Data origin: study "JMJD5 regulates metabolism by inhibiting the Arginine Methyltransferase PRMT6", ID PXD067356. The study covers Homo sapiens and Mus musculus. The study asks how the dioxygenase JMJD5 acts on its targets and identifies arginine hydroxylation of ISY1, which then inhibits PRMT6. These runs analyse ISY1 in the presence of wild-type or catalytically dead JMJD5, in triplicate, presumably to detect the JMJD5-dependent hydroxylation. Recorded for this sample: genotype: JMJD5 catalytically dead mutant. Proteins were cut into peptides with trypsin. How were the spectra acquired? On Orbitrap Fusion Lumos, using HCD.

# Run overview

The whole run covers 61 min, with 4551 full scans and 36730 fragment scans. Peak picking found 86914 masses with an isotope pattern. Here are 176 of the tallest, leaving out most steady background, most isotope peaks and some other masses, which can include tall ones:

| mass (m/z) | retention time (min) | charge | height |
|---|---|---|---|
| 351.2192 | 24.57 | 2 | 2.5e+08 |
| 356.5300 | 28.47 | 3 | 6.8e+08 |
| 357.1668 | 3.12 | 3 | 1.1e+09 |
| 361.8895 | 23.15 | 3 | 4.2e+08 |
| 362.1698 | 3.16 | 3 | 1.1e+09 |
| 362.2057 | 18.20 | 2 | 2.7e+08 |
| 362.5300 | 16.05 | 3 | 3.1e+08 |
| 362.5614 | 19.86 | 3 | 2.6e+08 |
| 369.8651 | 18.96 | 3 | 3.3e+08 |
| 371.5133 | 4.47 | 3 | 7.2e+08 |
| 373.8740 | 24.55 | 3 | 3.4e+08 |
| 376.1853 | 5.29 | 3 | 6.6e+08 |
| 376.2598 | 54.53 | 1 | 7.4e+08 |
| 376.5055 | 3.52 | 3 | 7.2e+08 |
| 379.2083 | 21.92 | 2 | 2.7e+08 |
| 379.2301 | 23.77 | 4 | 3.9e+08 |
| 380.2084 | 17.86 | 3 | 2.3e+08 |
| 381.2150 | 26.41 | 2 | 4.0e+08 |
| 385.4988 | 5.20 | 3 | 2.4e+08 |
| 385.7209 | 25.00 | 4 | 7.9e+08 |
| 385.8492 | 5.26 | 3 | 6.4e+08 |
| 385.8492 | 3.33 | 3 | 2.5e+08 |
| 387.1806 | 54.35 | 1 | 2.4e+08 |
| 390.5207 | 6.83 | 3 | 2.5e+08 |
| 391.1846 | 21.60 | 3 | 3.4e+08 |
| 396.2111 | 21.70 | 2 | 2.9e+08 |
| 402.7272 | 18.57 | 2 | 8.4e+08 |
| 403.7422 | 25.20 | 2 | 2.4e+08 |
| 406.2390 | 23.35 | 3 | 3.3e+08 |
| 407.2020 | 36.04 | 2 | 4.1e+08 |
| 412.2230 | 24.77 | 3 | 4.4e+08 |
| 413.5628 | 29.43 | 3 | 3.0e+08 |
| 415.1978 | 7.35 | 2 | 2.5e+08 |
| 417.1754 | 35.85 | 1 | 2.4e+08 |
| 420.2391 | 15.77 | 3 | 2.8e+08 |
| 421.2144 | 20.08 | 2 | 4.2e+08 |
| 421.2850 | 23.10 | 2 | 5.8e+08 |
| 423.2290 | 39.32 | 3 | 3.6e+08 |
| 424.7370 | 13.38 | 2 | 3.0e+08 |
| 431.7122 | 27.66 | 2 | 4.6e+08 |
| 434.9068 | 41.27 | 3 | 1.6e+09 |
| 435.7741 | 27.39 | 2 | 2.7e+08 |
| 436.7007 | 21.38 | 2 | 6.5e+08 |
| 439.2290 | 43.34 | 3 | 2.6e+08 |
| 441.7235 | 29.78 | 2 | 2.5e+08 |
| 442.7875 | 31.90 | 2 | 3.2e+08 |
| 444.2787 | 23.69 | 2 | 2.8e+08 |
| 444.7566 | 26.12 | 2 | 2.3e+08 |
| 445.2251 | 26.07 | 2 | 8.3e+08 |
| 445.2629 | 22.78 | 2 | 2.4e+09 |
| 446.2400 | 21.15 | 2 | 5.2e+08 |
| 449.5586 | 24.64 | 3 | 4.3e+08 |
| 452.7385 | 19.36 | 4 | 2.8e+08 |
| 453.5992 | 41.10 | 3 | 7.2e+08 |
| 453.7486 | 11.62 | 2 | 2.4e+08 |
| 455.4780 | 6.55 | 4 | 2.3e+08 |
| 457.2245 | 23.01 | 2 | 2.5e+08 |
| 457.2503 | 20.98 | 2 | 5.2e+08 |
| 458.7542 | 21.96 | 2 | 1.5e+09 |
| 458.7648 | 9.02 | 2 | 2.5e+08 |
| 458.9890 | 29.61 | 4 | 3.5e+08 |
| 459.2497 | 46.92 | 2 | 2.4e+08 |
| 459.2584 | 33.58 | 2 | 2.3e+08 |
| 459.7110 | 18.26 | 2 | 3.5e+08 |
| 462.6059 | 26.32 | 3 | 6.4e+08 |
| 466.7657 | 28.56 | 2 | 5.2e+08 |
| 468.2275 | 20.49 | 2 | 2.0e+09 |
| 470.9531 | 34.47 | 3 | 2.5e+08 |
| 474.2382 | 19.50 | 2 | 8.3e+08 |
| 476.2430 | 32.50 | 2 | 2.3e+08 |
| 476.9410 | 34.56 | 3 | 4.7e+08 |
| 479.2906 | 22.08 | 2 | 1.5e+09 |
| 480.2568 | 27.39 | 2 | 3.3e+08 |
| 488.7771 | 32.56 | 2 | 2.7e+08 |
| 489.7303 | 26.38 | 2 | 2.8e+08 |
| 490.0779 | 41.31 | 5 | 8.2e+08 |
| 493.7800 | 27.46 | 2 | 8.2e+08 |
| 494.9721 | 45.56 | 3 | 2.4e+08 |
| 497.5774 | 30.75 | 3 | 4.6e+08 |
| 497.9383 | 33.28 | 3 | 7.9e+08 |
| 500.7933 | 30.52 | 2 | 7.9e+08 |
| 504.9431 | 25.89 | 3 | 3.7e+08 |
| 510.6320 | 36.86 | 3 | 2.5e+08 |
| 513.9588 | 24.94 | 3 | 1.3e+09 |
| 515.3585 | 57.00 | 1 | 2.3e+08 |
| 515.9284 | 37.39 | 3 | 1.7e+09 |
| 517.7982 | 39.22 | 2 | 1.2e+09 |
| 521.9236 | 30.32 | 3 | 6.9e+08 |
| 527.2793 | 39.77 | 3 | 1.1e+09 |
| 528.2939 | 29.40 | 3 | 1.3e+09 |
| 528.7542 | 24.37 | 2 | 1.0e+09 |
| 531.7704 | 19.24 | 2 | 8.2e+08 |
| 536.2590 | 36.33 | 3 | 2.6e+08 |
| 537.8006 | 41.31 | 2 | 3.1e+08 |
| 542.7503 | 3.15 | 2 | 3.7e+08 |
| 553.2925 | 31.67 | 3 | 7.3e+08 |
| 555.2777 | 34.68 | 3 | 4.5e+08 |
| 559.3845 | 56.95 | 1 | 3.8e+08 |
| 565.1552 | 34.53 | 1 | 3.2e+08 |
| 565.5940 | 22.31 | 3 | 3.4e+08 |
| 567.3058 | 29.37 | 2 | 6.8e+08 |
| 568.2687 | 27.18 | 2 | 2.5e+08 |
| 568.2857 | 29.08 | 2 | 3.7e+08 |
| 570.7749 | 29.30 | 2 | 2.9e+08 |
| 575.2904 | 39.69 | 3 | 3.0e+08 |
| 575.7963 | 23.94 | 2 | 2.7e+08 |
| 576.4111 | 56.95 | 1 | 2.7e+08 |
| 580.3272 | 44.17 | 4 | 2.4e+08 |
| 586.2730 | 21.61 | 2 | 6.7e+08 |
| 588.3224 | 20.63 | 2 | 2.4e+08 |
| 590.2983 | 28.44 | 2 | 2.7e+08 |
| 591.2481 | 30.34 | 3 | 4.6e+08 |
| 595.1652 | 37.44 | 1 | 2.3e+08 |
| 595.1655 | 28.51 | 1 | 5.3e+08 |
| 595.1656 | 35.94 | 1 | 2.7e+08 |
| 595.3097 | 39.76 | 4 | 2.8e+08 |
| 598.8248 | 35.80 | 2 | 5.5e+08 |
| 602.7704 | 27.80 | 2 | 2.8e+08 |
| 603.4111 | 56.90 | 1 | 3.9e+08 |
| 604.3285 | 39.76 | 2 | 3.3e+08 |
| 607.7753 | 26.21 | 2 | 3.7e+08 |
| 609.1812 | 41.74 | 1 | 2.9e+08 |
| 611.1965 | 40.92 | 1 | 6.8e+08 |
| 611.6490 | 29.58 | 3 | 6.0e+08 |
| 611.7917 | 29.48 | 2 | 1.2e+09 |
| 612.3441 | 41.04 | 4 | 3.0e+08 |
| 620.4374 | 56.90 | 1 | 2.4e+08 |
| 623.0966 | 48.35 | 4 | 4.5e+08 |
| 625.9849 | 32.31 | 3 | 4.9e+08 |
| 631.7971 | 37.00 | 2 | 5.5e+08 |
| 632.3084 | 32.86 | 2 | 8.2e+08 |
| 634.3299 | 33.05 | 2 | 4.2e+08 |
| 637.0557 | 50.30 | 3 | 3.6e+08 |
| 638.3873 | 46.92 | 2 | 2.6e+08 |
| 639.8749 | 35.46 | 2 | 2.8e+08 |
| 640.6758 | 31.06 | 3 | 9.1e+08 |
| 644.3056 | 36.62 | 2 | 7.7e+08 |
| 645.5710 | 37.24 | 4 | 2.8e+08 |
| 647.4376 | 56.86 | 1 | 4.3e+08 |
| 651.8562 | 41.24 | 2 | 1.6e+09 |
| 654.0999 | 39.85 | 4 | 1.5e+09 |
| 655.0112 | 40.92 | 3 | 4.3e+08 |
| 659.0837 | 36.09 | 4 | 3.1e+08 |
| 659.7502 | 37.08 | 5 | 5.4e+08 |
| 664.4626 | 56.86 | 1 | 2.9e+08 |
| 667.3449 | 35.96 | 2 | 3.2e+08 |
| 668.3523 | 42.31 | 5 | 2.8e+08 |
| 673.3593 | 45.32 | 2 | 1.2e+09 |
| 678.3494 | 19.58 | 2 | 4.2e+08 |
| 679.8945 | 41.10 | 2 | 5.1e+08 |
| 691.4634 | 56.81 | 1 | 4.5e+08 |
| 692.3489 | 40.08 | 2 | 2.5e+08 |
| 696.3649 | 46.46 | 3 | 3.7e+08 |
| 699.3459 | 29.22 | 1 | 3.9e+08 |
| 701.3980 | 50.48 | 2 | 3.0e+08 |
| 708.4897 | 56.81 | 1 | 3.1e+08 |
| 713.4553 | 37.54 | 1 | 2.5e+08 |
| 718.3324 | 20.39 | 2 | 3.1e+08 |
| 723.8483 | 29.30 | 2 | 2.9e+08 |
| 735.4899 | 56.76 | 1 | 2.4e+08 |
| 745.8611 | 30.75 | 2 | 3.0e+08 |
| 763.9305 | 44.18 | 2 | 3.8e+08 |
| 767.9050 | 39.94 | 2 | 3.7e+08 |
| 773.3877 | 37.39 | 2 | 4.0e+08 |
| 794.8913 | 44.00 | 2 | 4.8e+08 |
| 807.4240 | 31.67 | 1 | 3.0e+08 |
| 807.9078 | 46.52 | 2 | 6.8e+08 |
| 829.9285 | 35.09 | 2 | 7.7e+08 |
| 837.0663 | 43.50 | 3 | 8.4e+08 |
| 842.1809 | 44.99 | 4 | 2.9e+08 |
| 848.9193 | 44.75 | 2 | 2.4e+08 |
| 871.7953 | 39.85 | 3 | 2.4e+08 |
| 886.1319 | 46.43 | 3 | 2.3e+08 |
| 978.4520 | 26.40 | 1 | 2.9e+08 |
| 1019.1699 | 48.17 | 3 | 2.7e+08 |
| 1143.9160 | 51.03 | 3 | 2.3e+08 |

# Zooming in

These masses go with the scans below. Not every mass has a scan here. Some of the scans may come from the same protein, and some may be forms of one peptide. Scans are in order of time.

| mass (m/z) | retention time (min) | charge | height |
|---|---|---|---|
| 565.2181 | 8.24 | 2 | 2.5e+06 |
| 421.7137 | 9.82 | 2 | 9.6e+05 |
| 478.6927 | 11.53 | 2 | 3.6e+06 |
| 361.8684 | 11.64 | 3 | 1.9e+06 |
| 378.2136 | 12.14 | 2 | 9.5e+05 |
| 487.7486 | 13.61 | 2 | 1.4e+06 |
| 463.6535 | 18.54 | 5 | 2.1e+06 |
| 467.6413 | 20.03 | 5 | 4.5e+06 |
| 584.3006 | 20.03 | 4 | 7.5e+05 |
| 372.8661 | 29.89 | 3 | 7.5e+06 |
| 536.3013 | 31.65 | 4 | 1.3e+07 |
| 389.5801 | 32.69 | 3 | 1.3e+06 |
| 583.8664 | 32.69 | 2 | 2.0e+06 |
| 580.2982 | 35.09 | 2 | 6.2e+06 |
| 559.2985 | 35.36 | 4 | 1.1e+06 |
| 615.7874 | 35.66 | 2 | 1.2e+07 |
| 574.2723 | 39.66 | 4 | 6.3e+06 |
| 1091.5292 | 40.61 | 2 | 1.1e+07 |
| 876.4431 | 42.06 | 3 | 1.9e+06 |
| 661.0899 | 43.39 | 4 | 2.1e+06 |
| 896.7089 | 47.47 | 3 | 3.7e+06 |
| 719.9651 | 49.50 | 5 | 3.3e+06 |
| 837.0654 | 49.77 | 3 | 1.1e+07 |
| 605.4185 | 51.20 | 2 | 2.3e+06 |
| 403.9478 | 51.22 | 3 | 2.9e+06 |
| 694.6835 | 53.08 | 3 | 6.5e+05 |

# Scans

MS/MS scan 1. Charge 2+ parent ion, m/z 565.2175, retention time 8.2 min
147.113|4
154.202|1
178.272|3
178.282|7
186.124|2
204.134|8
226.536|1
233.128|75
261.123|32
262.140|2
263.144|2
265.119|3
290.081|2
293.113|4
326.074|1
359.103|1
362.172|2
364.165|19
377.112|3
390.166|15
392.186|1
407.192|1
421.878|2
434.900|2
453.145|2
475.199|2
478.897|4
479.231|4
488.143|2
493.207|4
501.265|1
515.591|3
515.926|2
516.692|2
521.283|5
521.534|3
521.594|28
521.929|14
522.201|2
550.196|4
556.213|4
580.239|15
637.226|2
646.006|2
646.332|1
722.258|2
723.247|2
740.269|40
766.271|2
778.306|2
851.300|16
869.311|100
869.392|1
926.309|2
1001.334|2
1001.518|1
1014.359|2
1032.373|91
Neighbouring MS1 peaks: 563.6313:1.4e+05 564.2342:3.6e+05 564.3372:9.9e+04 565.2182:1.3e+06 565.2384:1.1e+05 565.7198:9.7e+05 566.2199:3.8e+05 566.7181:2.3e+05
Candidate: PYEC(cam)SEC(cam)GK
Conf.: highly likely, 90%
Explained peaks: 869.311 y7, 1032.373 y8, 233.128 a2, 740.269 y6, 261.123 b2, 364.165 y3, 851.300 y7-H2O, 390.166 b3, 580.239 y5, 204.134 y2, 493.207 y4, 550.196 b4, 556.213 parent-H2O²⁺, 293.113 internal YE, 147.113 y1, 377.112 internal EC(cam)S, 265.119 internal YE-CO, 637.226 b5, 1014.359 y8-H2O, 766.271 b6, 522.201 a4, 290.081 internal EC(cam), 186.124 y2-H2O, 516.692 y8²⁺, 722.258 y6-H2O, 723.247 y6-NH3, 475.199 y4-H2O, 453.145 internal YEC(cam), 926.309 b7, 362.172 a3, 359.103 internal EC(cam)S-H2O

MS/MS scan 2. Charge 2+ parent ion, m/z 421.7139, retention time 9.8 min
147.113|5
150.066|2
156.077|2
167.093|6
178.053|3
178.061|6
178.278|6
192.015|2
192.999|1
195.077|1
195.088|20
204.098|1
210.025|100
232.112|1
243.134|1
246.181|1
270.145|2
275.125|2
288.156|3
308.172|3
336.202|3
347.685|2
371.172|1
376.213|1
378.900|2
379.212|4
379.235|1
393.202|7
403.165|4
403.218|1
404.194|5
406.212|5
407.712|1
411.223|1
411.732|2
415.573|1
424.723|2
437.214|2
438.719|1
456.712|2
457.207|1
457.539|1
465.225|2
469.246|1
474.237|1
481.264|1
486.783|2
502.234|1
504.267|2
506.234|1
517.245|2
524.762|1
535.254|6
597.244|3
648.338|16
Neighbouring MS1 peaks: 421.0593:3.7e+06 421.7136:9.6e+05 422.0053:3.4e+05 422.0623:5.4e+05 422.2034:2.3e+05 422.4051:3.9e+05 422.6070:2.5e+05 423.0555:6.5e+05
Candidate: GHLEC(cam)VK
Conf.: almost certain, 99%
Explained peaks: 195.088 b2, 648.338 y5, 393.202 y6²⁺, 167.093 a2, 535.254 y4, 147.113 y1, 406.212 y3, 403.165 internal LEC(cam), 308.172 b3, 597.244 b5, 437.214 b4, 517.245 y4-H2O, 246.181 y2, 502.234 internal LEC(cam)V

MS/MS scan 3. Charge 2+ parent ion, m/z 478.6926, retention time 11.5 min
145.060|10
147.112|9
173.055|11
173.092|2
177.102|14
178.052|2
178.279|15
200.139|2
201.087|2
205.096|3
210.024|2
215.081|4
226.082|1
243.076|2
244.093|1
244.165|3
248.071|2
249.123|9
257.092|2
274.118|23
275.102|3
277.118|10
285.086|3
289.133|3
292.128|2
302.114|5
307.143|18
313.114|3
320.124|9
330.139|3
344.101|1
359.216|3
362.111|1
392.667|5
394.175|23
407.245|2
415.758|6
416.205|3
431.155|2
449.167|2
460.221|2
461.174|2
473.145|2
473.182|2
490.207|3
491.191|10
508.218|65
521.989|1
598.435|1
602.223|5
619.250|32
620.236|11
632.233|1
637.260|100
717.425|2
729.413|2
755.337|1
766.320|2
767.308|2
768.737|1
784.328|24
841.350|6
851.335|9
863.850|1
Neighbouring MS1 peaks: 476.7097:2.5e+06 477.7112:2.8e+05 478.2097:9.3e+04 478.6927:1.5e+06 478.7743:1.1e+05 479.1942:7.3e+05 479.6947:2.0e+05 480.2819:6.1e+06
Candidate: DGFENSC(cam)K
Conf.: almost certain, 99%
Explained peaks: 637.260 y5, 508.218 y4, 619.250 y5-H2O, 784.328 y6, 394.175 y3, 307.143 y2, 177.102 internal GF-CO, 173.055 b2, 620.236 y5-NH3, 145.060 a2, 277.118 internal FE, 491.191 y4-NH3, 320.124 b3, 147.112 y1, 249.123 internal FE-CO, 841.350 y7, 302.114 b3-H2O, 392.667 y6²⁺, 205.096 internal GF, 490.207 y4-H2O, 289.133 y2-H2O, 449.167 b4, 292.128 a3, 766.320 y6-H2O, 248.071 internal SC(cam), 767.308 y6-NH3, 431.155 b4-H2O, 344.101 internal NSC(cam)-H2O, 632.233 b6-H2O, 244.093 internal EN, 362.111 internal NSC(cam), 226.082 internal EN-H2O

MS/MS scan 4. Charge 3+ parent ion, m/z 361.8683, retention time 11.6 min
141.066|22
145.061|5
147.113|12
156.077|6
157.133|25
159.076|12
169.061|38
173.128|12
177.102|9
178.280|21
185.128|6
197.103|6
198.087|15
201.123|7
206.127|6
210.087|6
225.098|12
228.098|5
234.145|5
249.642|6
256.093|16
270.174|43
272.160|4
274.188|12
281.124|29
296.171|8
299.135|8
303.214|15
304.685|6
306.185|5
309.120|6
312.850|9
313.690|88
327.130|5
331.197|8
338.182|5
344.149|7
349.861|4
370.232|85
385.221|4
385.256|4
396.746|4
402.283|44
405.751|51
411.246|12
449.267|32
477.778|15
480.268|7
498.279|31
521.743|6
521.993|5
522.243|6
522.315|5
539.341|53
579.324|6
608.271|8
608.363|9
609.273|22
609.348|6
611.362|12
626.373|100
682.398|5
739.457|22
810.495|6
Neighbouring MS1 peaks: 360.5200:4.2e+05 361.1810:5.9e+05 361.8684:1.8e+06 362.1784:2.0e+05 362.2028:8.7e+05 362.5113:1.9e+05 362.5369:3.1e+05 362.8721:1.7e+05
Candidate: EGSALSHVRK
Conf.: almost certain, 99%
Explained peaks: 626.373 y5, 313.690 y5²⁺, 370.232 y6²⁺, 539.341 y4, 405.751 y7²⁺, 402.283 y3, 270.174 y4²⁺, 169.061 b2-H2O, 449.267 y8²⁺, 157.133 internal AL-CO, 739.457 y6, 256.093 b3-H2O, 303.214 y2, 477.778 y9²⁺, 147.113 y1, 173.128 internal LS-CO, 225.098 internal SH, 159.076 a2, 608.363 y5-H2O, 201.123 internal LS, 480.268 internal SHVR, 810.495 y7, 185.128 internal AL, 609.348 y5-NH3, 304.685 y5-H2O²⁺, 197.103 internal SH-CO, 327.130 b4-H2O, 145.061 internal GS, 338.182 internal LSH, 522.315 y4-NH3, 272.160 internal SAL, 396.746 y7-H2O²⁺, 385.256 y3-NH3

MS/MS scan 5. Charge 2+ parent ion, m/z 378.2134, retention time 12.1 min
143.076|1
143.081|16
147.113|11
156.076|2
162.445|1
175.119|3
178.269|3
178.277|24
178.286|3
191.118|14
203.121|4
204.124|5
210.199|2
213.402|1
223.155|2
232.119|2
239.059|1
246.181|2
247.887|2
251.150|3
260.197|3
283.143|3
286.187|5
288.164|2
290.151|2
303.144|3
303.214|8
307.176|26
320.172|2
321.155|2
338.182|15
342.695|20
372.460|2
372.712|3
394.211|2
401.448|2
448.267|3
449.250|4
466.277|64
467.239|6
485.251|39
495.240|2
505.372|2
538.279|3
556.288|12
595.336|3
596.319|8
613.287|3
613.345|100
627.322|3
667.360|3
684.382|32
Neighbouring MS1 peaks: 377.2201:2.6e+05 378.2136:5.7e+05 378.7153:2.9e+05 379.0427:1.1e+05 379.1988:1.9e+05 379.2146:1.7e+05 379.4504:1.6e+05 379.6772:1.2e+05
Candidate: no peptide assigned

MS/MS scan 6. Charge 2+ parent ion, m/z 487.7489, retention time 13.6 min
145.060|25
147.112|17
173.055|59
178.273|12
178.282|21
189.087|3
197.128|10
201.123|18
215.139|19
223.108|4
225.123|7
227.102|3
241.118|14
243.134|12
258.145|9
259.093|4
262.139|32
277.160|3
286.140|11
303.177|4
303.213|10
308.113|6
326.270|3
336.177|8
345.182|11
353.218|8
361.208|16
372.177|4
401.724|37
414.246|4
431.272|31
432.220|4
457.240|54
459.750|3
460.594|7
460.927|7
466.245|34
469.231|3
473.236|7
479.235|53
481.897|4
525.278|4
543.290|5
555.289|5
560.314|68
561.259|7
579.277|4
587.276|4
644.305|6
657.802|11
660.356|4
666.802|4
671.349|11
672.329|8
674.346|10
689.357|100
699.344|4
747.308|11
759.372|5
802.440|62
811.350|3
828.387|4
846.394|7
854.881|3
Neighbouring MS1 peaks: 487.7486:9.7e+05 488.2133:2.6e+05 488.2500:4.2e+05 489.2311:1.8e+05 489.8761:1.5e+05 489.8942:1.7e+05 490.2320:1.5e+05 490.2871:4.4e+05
Candidate: GDLGER(me)GEK
Conf.: less likely, 35%
Alternative assignments: GDLEGR(me)GEK, less likely, 15%; something unlisted, about even, 50%
Explained peaks under the best match: 689.357 y6, 802.440 y7, 173.055 b2, 479.235 parent-NH3²⁺, 401.724 y7²⁺, 145.060 a2, 147.112 y1, 286.140 b3, 671.349 y6-H2O, 345.182 y6²⁺, 258.145 a3, 672.329 y6-NH3, 336.177 y6-H2O²⁺, 699.344 b7, 828.387 b8, 811.350 b8-NH3

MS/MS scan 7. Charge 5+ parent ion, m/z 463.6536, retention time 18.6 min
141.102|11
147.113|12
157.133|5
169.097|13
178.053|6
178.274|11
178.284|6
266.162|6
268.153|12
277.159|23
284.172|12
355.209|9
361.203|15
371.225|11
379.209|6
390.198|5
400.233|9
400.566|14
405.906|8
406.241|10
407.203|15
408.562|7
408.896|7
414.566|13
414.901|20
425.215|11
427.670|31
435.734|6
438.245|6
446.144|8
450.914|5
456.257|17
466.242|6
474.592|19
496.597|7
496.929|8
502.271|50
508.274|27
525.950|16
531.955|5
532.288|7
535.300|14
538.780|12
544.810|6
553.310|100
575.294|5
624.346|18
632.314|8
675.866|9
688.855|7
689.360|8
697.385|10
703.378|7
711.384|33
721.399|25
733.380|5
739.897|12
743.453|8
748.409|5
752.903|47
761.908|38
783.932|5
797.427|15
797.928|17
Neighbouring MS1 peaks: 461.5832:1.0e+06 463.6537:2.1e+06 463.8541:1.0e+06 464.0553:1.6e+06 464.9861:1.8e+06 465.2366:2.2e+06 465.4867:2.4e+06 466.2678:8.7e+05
Candidate: KLEGGGERRGAPAAATAPAPTAHK
Conf.: highly likely, 90%
Explained peaks: 553.310 y5, 752.903 b16-H2O²⁺, 761.908 b16²⁺, 711.384 b15²⁺, 508.274 b16³⁺, 721.399 y7, 277.159 y5²⁺, 474.592 b15³⁺, 624.346 y6, 456.257 y4, 797.928 b17²⁺ M+1, 797.427 b17²⁺, 407.203 internal PTAH, 361.203 y7²⁺, 535.300 y5-H2O, 169.097 internal AP, 284.172 y2, 147.113 y1, 268.153 y5-H2O²⁺, 141.102 internal AP-CO, 355.209 y3, 675.866 b14²⁺, 532.288 b17³⁺ M+1, 266.162 y2-H2O, 438.245 y4-H2O, 531.955 b17³⁺, 450.914 b14³⁺, 575.294 internal PAPTAH

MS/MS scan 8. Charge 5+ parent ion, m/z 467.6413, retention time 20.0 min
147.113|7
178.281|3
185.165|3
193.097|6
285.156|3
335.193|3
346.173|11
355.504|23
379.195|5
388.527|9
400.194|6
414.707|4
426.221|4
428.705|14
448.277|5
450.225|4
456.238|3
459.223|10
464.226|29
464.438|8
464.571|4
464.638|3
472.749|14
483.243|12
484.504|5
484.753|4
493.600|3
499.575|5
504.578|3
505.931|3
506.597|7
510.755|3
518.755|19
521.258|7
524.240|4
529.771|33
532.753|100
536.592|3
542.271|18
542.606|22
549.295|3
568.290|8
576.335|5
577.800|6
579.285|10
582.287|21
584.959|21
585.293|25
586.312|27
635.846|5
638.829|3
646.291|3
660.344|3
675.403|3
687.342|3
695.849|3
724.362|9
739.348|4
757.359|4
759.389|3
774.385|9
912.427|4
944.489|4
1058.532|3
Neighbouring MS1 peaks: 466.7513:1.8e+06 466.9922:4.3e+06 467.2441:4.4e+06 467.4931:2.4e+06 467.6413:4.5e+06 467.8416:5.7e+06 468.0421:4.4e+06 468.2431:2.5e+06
Candidate: RNEGRNEAHVLNGINDRGGQK
Conf.: almost certain, 99%
Explained peaks: 532.753 b9²⁺, 529.771 y10²⁺, 464.226 b8²⁺, 586.312 y11²⁺, 355.504 b9³⁺, 582.287 b10²⁺, 428.705 b7²⁺, 472.749 y9²⁺, 483.243 b13³⁺, 774.385 y7, 388.527 b10³⁺, 724.362 b13²⁺, 521.258 y10-NH3²⁺, 147.113 y1, 400.194 b3, 577.800 y11-NH3²⁺, 635.846 y12²⁺, 426.221 b11³⁺, 944.489 y9, 757.359 y7-NH3, 524.240 b9-NH3²⁺, 285.156 internal LNG, 638.829 b11²⁺, 493.600 y14³⁺, 1058.532 y10, 695.849 b12²⁺, 687.342 b19³⁺, 660.344 y6

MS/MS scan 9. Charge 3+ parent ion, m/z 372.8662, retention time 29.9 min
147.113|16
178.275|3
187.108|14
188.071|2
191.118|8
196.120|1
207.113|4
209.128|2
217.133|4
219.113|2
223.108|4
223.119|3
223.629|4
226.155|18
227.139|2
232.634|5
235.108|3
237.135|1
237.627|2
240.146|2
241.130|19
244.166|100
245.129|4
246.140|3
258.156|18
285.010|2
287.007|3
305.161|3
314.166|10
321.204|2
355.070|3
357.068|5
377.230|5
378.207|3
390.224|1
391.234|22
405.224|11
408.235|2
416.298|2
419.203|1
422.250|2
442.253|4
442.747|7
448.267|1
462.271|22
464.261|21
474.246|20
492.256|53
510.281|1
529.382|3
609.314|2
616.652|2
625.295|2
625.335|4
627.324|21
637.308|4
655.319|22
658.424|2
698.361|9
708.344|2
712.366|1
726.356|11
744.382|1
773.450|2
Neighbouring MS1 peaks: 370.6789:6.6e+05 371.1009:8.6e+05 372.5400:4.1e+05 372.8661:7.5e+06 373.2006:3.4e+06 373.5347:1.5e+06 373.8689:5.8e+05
Candidate: TRFSYAFPK
Conf.: almost certain, 99%
Explained peaks: 244.166 y2, 492.256 b4, 391.234 y3, 655.319 b5, 462.271 y4, 464.261 a4, 627.324 a5, 474.246 b4-H2O, 241.130 b2-NH3, 258.156 b2, 226.155 y2-H2O, 147.113 y1, 405.224 b3, 726.356 b6, 698.361 a6, 191.118 internal AF-CO, 377.230 a3, 207.113 internal FS-CO, 217.133 internal FP-CO, 637.308 b5-H2O, 625.335 y5, 245.129 internal FP, 235.108 internal FS, 219.113 internal AF, 708.344 b6-H2O, 240.146 b2-H2O, 237.627 b4-H2O²⁺, 227.139 y2-NH3, 712.366 y6, 196.120 y3²⁺

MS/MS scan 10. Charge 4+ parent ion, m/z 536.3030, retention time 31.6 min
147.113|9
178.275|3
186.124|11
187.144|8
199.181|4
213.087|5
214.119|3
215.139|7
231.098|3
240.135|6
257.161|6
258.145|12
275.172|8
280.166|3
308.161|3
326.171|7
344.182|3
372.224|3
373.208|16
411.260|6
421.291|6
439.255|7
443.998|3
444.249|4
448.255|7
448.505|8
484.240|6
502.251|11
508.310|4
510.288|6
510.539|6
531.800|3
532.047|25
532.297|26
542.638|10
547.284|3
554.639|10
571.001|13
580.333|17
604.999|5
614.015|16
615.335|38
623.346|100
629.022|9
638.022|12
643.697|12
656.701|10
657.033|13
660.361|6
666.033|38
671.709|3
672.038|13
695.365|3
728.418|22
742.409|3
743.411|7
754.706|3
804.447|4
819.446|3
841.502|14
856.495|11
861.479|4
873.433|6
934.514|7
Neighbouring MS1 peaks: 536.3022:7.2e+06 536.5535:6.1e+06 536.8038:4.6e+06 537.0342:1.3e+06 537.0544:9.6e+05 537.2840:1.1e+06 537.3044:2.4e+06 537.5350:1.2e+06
Candidate: NVVGGRRSAWRVISSIEQK
Conf.: highly likely, 90%
Explained peaks: 623.346 y10²⁺, 666.033 b18³⁺, 532.297 parent-NH3⁴⁺ M+1, 532.047 parent-NH3⁴⁺, 580.333 b16³⁺, 643.697 y17³⁺, 258.145 y2-NH3, 186.124 a2, 542.638 b15³⁺, 147.113 y1, 275.172 y2, 934.514 b17²⁺, 257.161 y2-H2O, 804.447 y7, 861.479 b16-NH3²⁺, 214.119 b2, 531.800 parent-H2O⁴⁺
Probably mixed in: ETLIIEPEK (2+), giving 231.098 b2, 344.182 b3, 373.208 y3, 502.251 y4, 615.335 y5, 728.418 y6, 841.502 y7

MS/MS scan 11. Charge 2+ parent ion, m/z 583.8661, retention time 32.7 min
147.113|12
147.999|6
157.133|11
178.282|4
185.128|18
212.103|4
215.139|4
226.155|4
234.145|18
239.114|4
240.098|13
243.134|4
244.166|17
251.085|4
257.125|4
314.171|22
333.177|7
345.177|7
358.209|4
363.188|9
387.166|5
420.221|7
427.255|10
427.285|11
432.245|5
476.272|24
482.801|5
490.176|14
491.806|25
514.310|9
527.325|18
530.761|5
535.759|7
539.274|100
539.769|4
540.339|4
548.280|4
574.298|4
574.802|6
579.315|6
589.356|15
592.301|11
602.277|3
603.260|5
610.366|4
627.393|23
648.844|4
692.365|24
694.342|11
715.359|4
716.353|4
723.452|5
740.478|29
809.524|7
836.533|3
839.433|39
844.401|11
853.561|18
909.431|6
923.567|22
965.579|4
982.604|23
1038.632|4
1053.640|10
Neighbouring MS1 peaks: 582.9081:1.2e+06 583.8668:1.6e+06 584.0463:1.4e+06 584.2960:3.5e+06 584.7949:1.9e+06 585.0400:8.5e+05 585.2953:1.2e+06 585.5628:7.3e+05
Candidate: LAELLLRNPK
Conf.: almost certain, 99%
Explained peaks: 740.478 y6, 491.806 y8²⁺, 982.604 y8, 627.393 y5, 923.567 b8, 314.171 b3, 853.561 y7, 527.325 y9²⁺, 185.128 b2, 244.166 y2, 147.113 y1, 157.133 a2, 427.285 y7²⁺, 1053.640 y9, 427.255 b4, 514.310 y4, 809.524 b7, 723.452 y6-NH3, 482.801 y8-H2O²⁺, 212.103 internal NP, 965.579 y8-NH3, 358.209 y3, 243.134 internal EL, 540.339 b5, 215.139 internal EL-CO, 610.366 y5-NH3, 226.155 y2-H2O, 836.533 y7-NH3

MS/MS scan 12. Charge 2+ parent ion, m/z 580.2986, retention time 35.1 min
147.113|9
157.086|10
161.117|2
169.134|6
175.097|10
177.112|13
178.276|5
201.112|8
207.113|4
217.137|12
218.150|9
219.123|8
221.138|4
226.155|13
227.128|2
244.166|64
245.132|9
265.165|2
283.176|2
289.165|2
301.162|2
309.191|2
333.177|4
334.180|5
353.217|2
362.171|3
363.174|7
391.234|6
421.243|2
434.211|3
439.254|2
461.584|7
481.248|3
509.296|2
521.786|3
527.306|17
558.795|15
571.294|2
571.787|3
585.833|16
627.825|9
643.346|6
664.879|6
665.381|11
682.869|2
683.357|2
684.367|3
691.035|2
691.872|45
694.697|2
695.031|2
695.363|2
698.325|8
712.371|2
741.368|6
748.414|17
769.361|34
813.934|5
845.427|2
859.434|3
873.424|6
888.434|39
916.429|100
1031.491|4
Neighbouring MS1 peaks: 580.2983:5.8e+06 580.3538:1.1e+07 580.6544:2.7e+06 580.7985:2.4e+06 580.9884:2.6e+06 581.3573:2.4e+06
Relative to scan 9, this peptide measures about 43.01 Da heavier. Shared peaks include scan 9's y1, y2, y3 and y6. Shifted by that mass: that scan's b2 to 301.162, b5 to 698.325, b6 to 769.361.
Candidate: (carb)-TRFSYAFPK
Conf.: more likely than not, 70%
Alternative assignments: something unlisted, less likely, 30%
Explained peaks: 916.429 b7, 244.166 y2, 888.434 a7, 769.361 b6, 226.155 y2-H2O, 147.113 y1, 698.325 b5, 741.368 a6, 391.234 y3, 859.434 y7, 571.787 parent-NH3²⁺, 301.162 b2, 571.294 parent-H2O²⁺, 712.371 y6

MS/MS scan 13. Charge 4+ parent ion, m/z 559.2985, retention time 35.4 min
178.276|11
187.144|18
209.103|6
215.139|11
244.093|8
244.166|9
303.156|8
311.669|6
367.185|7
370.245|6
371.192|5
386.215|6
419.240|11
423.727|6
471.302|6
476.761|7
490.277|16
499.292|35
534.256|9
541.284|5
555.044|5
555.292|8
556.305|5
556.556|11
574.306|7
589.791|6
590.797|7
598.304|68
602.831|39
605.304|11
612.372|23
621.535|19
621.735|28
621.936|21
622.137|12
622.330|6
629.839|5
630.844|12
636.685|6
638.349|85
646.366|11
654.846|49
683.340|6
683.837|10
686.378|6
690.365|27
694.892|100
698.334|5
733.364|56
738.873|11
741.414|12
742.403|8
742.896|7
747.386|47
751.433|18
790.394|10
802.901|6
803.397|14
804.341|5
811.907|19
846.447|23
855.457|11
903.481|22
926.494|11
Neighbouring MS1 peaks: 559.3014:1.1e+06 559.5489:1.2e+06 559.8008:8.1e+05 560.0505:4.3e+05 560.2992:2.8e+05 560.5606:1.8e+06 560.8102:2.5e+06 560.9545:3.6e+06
Candidate: KLQEIENAINEYRIRC(cam)GK
Conf.: almost certain, 99%
Explained peaks: 598.304 y9²⁺, 654.846 y10²⁺, 747.386 y12²⁺, 499.292 b4, 690.365 y11²⁺, 612.372 b5, 811.907 y13²⁺, 803.397 y13-NH3²⁺, 741.414 b6, 738.873 y12-NH3²⁺, 855.457 b7, 926.494 b8, 555.292 parent-NH3⁴⁺ M+1, 476.761 y7²⁺, 589.791 y9-NH3²⁺, 370.245 b3, 802.901 y13-H2O²⁺, 371.192 internal LQE, 541.284 y8²⁺, 555.044 parent-NH3⁴⁺

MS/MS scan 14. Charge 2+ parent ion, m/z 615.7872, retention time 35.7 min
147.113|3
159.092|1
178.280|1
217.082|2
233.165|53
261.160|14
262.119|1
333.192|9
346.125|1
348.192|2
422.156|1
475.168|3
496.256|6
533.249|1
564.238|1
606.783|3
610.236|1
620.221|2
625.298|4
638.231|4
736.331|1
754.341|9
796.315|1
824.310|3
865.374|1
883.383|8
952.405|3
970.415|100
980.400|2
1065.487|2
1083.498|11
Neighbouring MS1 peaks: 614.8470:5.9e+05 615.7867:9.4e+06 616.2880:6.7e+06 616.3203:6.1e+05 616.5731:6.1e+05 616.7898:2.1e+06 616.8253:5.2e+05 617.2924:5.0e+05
Candidate: FLSEEEYWK
Conf.: almost certain, 99%
Explained peaks: 970.415 y7, 233.165 a2, 261.160 b2, 1083.498 y8, 333.192 y2, 754.341 y5, 883.383 y6, 496.256 y3, 625.298 y4, 475.168 internal SEEE, 606.783 parent-H2O²⁺, 952.405 y7-H2O, 147.113 y1, 217.082 internal SE, 348.192 b3, 1065.487 y8-H2O, 533.249 y8-H2O²⁺, 346.125 internal SEE, 736.331 y5-H2O, 865.374 y6-H2O, 422.156 internal EEY, 159.092 Imm-W

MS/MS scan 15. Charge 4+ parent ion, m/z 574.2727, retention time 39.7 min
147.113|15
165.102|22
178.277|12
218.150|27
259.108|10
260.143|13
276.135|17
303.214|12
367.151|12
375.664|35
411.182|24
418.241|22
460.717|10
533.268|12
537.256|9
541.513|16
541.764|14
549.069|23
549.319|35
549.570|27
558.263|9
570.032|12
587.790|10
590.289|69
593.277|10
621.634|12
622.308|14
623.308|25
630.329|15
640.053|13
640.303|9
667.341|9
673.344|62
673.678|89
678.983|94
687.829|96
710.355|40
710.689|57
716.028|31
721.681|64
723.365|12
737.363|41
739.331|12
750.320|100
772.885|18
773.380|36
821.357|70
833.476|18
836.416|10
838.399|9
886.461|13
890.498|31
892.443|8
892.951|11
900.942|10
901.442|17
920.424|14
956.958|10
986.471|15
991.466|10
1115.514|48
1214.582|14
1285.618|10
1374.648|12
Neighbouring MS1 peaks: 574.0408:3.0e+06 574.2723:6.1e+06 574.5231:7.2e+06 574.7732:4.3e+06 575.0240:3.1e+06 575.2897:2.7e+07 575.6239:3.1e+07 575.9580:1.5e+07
Candidate: MKGDYFRYLAEVAC(cam)GDDRK
Conf.: almost certain, 99%
Explained peaks: 750.320 y6, 687.829 b11²⁺, 678.983 y17³⁺, 821.357 y7, 590.289 y5, 721.681 y18³⁺, 737.363 b12²⁺, 375.664 y6²⁺, 623.308 b10²⁺, 411.182 y7²⁺, 418.241 y3, 772.885 b13²⁺, 541.513 y18⁴⁺, 147.113 y1, 541.764 y18⁴⁺ M+1, 920.424 y8, 260.143 b2, 621.634 y15³⁺, 367.151 y6-NH3²⁺, 303.214 y2, 533.268 y4, 1374.648 b11, 587.790 b9²⁺, 460.717 y8²⁺

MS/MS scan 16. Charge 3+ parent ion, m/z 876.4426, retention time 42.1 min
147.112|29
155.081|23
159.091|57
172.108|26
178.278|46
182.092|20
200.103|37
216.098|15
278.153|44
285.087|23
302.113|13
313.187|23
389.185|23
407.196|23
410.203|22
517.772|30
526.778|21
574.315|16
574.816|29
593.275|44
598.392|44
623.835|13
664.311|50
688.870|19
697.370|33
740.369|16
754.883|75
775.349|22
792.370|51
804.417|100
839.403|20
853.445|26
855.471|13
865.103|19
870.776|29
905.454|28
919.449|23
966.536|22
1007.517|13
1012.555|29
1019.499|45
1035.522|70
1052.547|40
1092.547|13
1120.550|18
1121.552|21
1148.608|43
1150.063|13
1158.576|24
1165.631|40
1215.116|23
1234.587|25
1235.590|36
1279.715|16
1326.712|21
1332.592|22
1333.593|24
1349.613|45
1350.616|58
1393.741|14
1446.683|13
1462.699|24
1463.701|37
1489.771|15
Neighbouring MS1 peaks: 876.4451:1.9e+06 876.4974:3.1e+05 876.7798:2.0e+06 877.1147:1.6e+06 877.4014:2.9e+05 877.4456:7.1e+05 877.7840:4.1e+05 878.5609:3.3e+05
Candidate: QAIDQGRSPVIIDNTNIQAWEMK
Conf.: almost certain, 99%
Explained peaks: 1035.522 b10-NH3, 1350.616 y11 M+1, 159.091 Imm-W, 792.370 y6, 664.311 y5, 1019.499 y8, 1349.613 y11, 278.153 y2, 593.275 y4, 1148.608 b11-NH3, 1052.547 b10, 1165.631 b11, 200.103 b2, 1463.701 y12 M+1, 1235.590 y10 M+1, 697.370 b13²⁺, 517.772 b10-H2O²⁺, 870.776 parent-NH3³⁺, 147.112 y1, 905.454 y7, 172.108 a2, 1234.587 y10, 1462.699 y12, 1333.593 y11-NH3 M+1, 389.185 y3-H2O, 313.187 b3, 407.196 y3, 1332.592 y11-NH3, 410.203 b4-H2O, 775.349 y6-NH3, 1121.552 y9 M+1, 526.778 b10²⁺, 839.403 b8-NH3, 182.092 b2-H2O, 1120.550 y9, 574.315 b11-H2O²⁺, 1489.771 b14-H2O, 216.098 internal NT, 1393.741 b13

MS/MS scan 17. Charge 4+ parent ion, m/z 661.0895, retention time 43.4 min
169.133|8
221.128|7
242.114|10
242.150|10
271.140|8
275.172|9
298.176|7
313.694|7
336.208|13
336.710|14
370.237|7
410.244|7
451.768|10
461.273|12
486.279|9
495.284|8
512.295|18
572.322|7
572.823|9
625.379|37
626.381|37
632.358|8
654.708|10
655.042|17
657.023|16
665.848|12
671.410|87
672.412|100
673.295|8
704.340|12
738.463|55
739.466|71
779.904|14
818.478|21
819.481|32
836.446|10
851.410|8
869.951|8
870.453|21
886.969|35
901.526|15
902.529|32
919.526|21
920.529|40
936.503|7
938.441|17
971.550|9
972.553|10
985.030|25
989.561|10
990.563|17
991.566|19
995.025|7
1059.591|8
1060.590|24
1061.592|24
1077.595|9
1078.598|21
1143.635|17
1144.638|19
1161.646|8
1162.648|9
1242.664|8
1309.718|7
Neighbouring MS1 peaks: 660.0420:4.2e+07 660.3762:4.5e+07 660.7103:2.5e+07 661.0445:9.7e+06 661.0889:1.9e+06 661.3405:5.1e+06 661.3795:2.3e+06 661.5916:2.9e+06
Candidate: TGNDWVPVTIIDVRGHSYLQENK
Conf.: highly likely, 90%
Explained peaks: 886.969 y15²⁺, 985.030 y17²⁺, 657.023 y17³⁺, 779.904 y13²⁺, 665.848 y11²⁺, 836.446 y14²⁺, 851.410 b8-H2O, 673.295 b6, 936.503 y16²⁺
Probably mixed in: NRQILLYSATFPLSVQK (3+), giving 275.172 y2, 461.273 y4, 512.295 b4, 625.379 b5, 671.410 y6, 738.463 b6, 818.478 y7, 901.526 b7, 919.526 y8, 990.563 y9, 1059.591 b9, 1077.595 y10

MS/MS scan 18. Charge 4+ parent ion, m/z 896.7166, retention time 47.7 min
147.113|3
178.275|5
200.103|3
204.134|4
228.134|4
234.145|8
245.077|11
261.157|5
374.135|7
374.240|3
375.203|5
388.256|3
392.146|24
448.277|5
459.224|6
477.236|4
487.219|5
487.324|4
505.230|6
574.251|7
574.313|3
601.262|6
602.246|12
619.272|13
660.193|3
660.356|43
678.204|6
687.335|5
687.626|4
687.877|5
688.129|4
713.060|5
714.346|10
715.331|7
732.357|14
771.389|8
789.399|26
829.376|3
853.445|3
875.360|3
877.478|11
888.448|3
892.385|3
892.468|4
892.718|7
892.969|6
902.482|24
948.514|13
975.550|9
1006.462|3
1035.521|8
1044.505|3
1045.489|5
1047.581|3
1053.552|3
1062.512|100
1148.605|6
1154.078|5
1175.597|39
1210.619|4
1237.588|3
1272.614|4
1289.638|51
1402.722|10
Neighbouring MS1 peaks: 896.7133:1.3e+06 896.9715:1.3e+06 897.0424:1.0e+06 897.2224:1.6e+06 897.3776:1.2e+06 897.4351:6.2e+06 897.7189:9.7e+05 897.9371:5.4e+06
Candidate: QAIDQGRSPVIIDNTNIQAWEMKPYVEVAIGK
Conf.: highly likely, 90%
Explained peaks: 1175.597 b21²⁺, 975.550 y9, 1035.521 b10-NH3, 892.718 parent-NH3⁴⁺ M+1, 892.969 parent-NH3⁴⁺ M+2, 1148.605 b11-NH3, 892.468 parent-NH3⁴⁺, 204.134 y2, 487.324 y5, 147.113 y1, 574.313 b11-H2O²⁺, 200.103 b2, 388.256 y4
Probably mixed in: EDFLNIC(cam)IEPDTISK (2+), giving 234.145 y2, 245.077 b2, 392.146 b3, 448.277 y4, 505.230 b4, 619.272 b5, 660.356 y6, 732.357 b6, 789.399 y7, 892.385 b7, 902.482 y8, 1062.512 y9, 1289.638 y11, 1402.722 y12

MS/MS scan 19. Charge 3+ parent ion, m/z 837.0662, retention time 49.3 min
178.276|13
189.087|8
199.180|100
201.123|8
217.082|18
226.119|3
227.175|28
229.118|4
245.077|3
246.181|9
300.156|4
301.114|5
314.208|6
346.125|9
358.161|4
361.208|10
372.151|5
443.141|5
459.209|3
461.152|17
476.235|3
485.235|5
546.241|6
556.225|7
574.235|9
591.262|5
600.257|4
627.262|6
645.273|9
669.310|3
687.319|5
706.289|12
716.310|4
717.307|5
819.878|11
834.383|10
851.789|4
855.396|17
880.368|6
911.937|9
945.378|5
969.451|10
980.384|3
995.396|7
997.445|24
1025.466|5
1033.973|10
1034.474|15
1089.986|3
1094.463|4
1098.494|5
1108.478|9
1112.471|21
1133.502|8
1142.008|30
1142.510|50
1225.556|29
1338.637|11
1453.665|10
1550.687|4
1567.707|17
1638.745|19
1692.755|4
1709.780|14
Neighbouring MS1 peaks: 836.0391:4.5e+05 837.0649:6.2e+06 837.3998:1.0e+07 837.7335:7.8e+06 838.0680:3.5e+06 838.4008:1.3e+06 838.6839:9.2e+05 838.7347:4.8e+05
Candidate: unassigned

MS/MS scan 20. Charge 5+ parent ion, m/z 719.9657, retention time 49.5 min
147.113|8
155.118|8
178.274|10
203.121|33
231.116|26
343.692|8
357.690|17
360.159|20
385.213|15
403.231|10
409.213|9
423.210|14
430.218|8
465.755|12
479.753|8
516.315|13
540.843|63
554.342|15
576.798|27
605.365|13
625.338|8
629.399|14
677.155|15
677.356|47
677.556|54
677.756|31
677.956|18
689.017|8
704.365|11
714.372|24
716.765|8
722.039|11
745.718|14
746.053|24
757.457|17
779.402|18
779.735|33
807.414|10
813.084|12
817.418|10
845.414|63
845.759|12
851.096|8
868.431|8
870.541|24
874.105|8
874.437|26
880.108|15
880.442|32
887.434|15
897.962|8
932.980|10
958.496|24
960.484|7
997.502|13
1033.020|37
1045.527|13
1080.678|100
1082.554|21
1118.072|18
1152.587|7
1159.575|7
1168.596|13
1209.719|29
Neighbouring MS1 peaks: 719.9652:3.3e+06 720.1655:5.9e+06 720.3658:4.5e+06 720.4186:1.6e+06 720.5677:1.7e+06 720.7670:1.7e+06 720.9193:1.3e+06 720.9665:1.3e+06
Candidate: VQRAVC(cam)MLSNTTAVAEAWARLDHKFDLMYAK
Conf.: almost certain, 99%
Explained peaks: 845.414 b7, 1033.020 y17²⁺, 779.735 y20³⁺ M+1, 880.442 y23³⁺ M+1, 576.798 y9²⁺, 714.372 b6, 746.053 y19³⁺ M+1, 958.496 b8, 1082.554 y18²⁺, 779.402 y20³⁺, 1118.072 y19²⁺, 357.690 b6²⁺, 554.342 b5, 887.434 y7, 880.108 y23³⁺, 423.210 b7²⁺, 745.718 y19³⁺, 997.502 y16²⁺, 1168.596 y20²⁺, 1045.527 b9, 813.084 y21³⁺, 722.039 y18³⁺, 932.980 y15²⁺, 817.418 a7, 625.338 y5, 689.017 y17³⁺, 147.113 y1, 851.096 y22³⁺, 479.753 b8²⁺, 1159.575 b10, 1152.587 y9
Probably mixed in: VMEPILQILQQK (2+), giving 231.116 b2, 360.159 b3, 403.231 y3, 516.315 y4, 629.399 y5, 757.457 y6, 870.541 y7, 1080.678 y9, 1209.719 y10

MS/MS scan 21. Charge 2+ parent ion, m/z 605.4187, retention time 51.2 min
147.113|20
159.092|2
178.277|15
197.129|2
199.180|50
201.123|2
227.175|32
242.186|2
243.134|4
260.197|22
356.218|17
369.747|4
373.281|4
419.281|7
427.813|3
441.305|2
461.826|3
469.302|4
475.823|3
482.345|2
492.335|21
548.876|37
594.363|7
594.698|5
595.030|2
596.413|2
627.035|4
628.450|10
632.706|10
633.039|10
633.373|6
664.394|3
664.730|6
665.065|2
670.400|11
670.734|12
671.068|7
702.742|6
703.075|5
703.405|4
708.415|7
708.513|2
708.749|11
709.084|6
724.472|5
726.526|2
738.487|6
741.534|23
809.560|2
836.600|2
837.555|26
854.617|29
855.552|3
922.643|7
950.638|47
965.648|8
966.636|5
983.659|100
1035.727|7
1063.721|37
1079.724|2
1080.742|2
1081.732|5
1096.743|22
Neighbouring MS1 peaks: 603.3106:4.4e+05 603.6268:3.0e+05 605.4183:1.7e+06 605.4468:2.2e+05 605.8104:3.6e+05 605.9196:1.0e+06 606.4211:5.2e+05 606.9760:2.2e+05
Candidate: ILEIIRVILK
Conf.: almost certain, 99%
Explained peaks: 983.659 y8, 199.180 a2, 950.638 b8, 548.876 y9²⁺, 1063.721 b9, 227.175 b2, 854.617 y7, 837.555 b7, 741.534 y6, 1096.743 y9, 260.197 y2, 492.335 y8²⁺, 147.113 y1, 356.218 b3, 628.450 y5, 965.648 y8-H2O, 419.281 b7²⁺, 1035.727 a9, 922.643 a8, 738.487 b6, 966.636 y8-NH3, 469.302 b4, 243.134 internal LE, 373.281 y3, 369.747 b6²⁺, 475.823 b8²⁺, 427.813 y7²⁺, 809.560 a7, 441.305 a4, 242.186 y2-H2O, 1079.724 y9-NH3, 596.413 parent-H2O²⁺, 482.345 internal IIRV

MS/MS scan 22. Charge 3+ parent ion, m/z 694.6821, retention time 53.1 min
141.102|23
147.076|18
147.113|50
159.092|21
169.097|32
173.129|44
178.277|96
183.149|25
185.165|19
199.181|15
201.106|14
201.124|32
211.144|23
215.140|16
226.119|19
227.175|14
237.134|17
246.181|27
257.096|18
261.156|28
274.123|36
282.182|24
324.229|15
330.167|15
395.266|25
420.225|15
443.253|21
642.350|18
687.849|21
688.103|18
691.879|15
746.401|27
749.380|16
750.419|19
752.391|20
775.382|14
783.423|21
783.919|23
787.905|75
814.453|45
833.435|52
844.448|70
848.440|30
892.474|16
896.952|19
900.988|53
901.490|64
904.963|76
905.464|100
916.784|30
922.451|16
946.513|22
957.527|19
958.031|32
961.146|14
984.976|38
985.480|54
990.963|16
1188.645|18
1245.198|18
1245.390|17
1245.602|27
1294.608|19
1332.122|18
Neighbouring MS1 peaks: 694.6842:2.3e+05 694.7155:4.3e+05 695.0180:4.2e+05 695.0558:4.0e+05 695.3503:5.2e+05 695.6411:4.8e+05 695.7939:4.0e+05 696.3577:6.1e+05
Candidate: unassigned

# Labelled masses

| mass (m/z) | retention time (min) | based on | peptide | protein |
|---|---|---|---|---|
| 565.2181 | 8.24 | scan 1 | PYEC(cam)SEC(cam)GK | - |
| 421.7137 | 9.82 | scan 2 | GHLEC(cam)VK | KIDINS220 |
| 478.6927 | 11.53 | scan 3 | DGFENSC(cam)K | N4BP2L2 |
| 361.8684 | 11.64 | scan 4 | EGSALSHVRK | LSM12 |
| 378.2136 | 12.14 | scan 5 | unlabelled | - |
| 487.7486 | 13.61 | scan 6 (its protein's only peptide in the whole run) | GDLGER(me)GEK (only a guess) | Otol1, if the peptide is right (rests on one peptide) |
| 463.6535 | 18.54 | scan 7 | KLEGGGERRGAPAAATAPAPTAHK | H1-10 |
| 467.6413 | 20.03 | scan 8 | RNEGRNEAHVLNGINDRGGQK | N4BP2L2 |
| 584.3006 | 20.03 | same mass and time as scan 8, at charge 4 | RNEGRNEAHVLNGINDRGGQK | N4BP2L2 |
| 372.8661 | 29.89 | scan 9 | TRFSYAFPK | CCNC |
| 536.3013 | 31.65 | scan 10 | NVVGGRRSAWRVISSIEQK | YWHAQ |
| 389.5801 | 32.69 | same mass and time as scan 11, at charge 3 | LAELLLRNPK | KIDINS220 |
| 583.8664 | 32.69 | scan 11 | LAELLLRNPK | KIDINS220 |
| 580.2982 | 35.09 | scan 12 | (carb)-TRFSYAFPK (uncertain) | CCNC, if the peptide is right |
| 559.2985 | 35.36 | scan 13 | KLQEIENAINEYRIRC(cam)GK | FRMD4B |
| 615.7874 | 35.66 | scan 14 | FLSEEEYWK | CCNC |
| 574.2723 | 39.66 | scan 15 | MKGDYFRYLAEVAC(cam)GDDRK | YWHAQ |
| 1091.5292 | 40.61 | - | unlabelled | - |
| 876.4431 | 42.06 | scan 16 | QAIDQGRSPVIIDNTNIQAWEMK | N4BP2L2 |
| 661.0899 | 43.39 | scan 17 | TGNDWVPVTIIDVRGHSYLQENK | N4BP2L2 |
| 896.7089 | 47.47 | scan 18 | QAIDQGRSPVIIDNTNIQAWEMKPYVEVAIGK | N4BP2L2 |
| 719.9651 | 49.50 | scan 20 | VQRAVC(cam)MLSNTTAVAEAWARLDHKFDLMYAK | TUBA1C |
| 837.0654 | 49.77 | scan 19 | unlabelled | - |
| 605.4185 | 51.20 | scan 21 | ILEIIRVILK | CCNC |
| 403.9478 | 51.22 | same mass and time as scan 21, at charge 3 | ILEIIRVILK | CCNC |
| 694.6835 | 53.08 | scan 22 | unlabelled | - |

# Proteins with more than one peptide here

- Scans 2 and 11: 2 peptides of Kinase D-interacting substrate of 220 kDa (KIDINS220, Q9ULH0). These scans cover residues 181-187 and 383-392 of its 1771 residues.
- Scans 3, 8, 16, 17 and 18: 5 peptides of NEDD4-binding protein 2-like 2 (N4BP2L2, Q92802). These scans cover residues 50-72, 136-156, 187-194 and 464-495 of its 583 residues.
- Scans 9, 14 and 21: 3 peptides of Cyclin-C (CCNC, P24863). These scans cover residues 31-39, 118-126 and 227-236 of its 283 residues. Scan 12 may belong here too.
- Scans 10 and 15: 2 peptides of 14-3-3 protein theta (YWHAQ, P27348). These scans cover residues 50-68 and 121-139 of its 245 residues.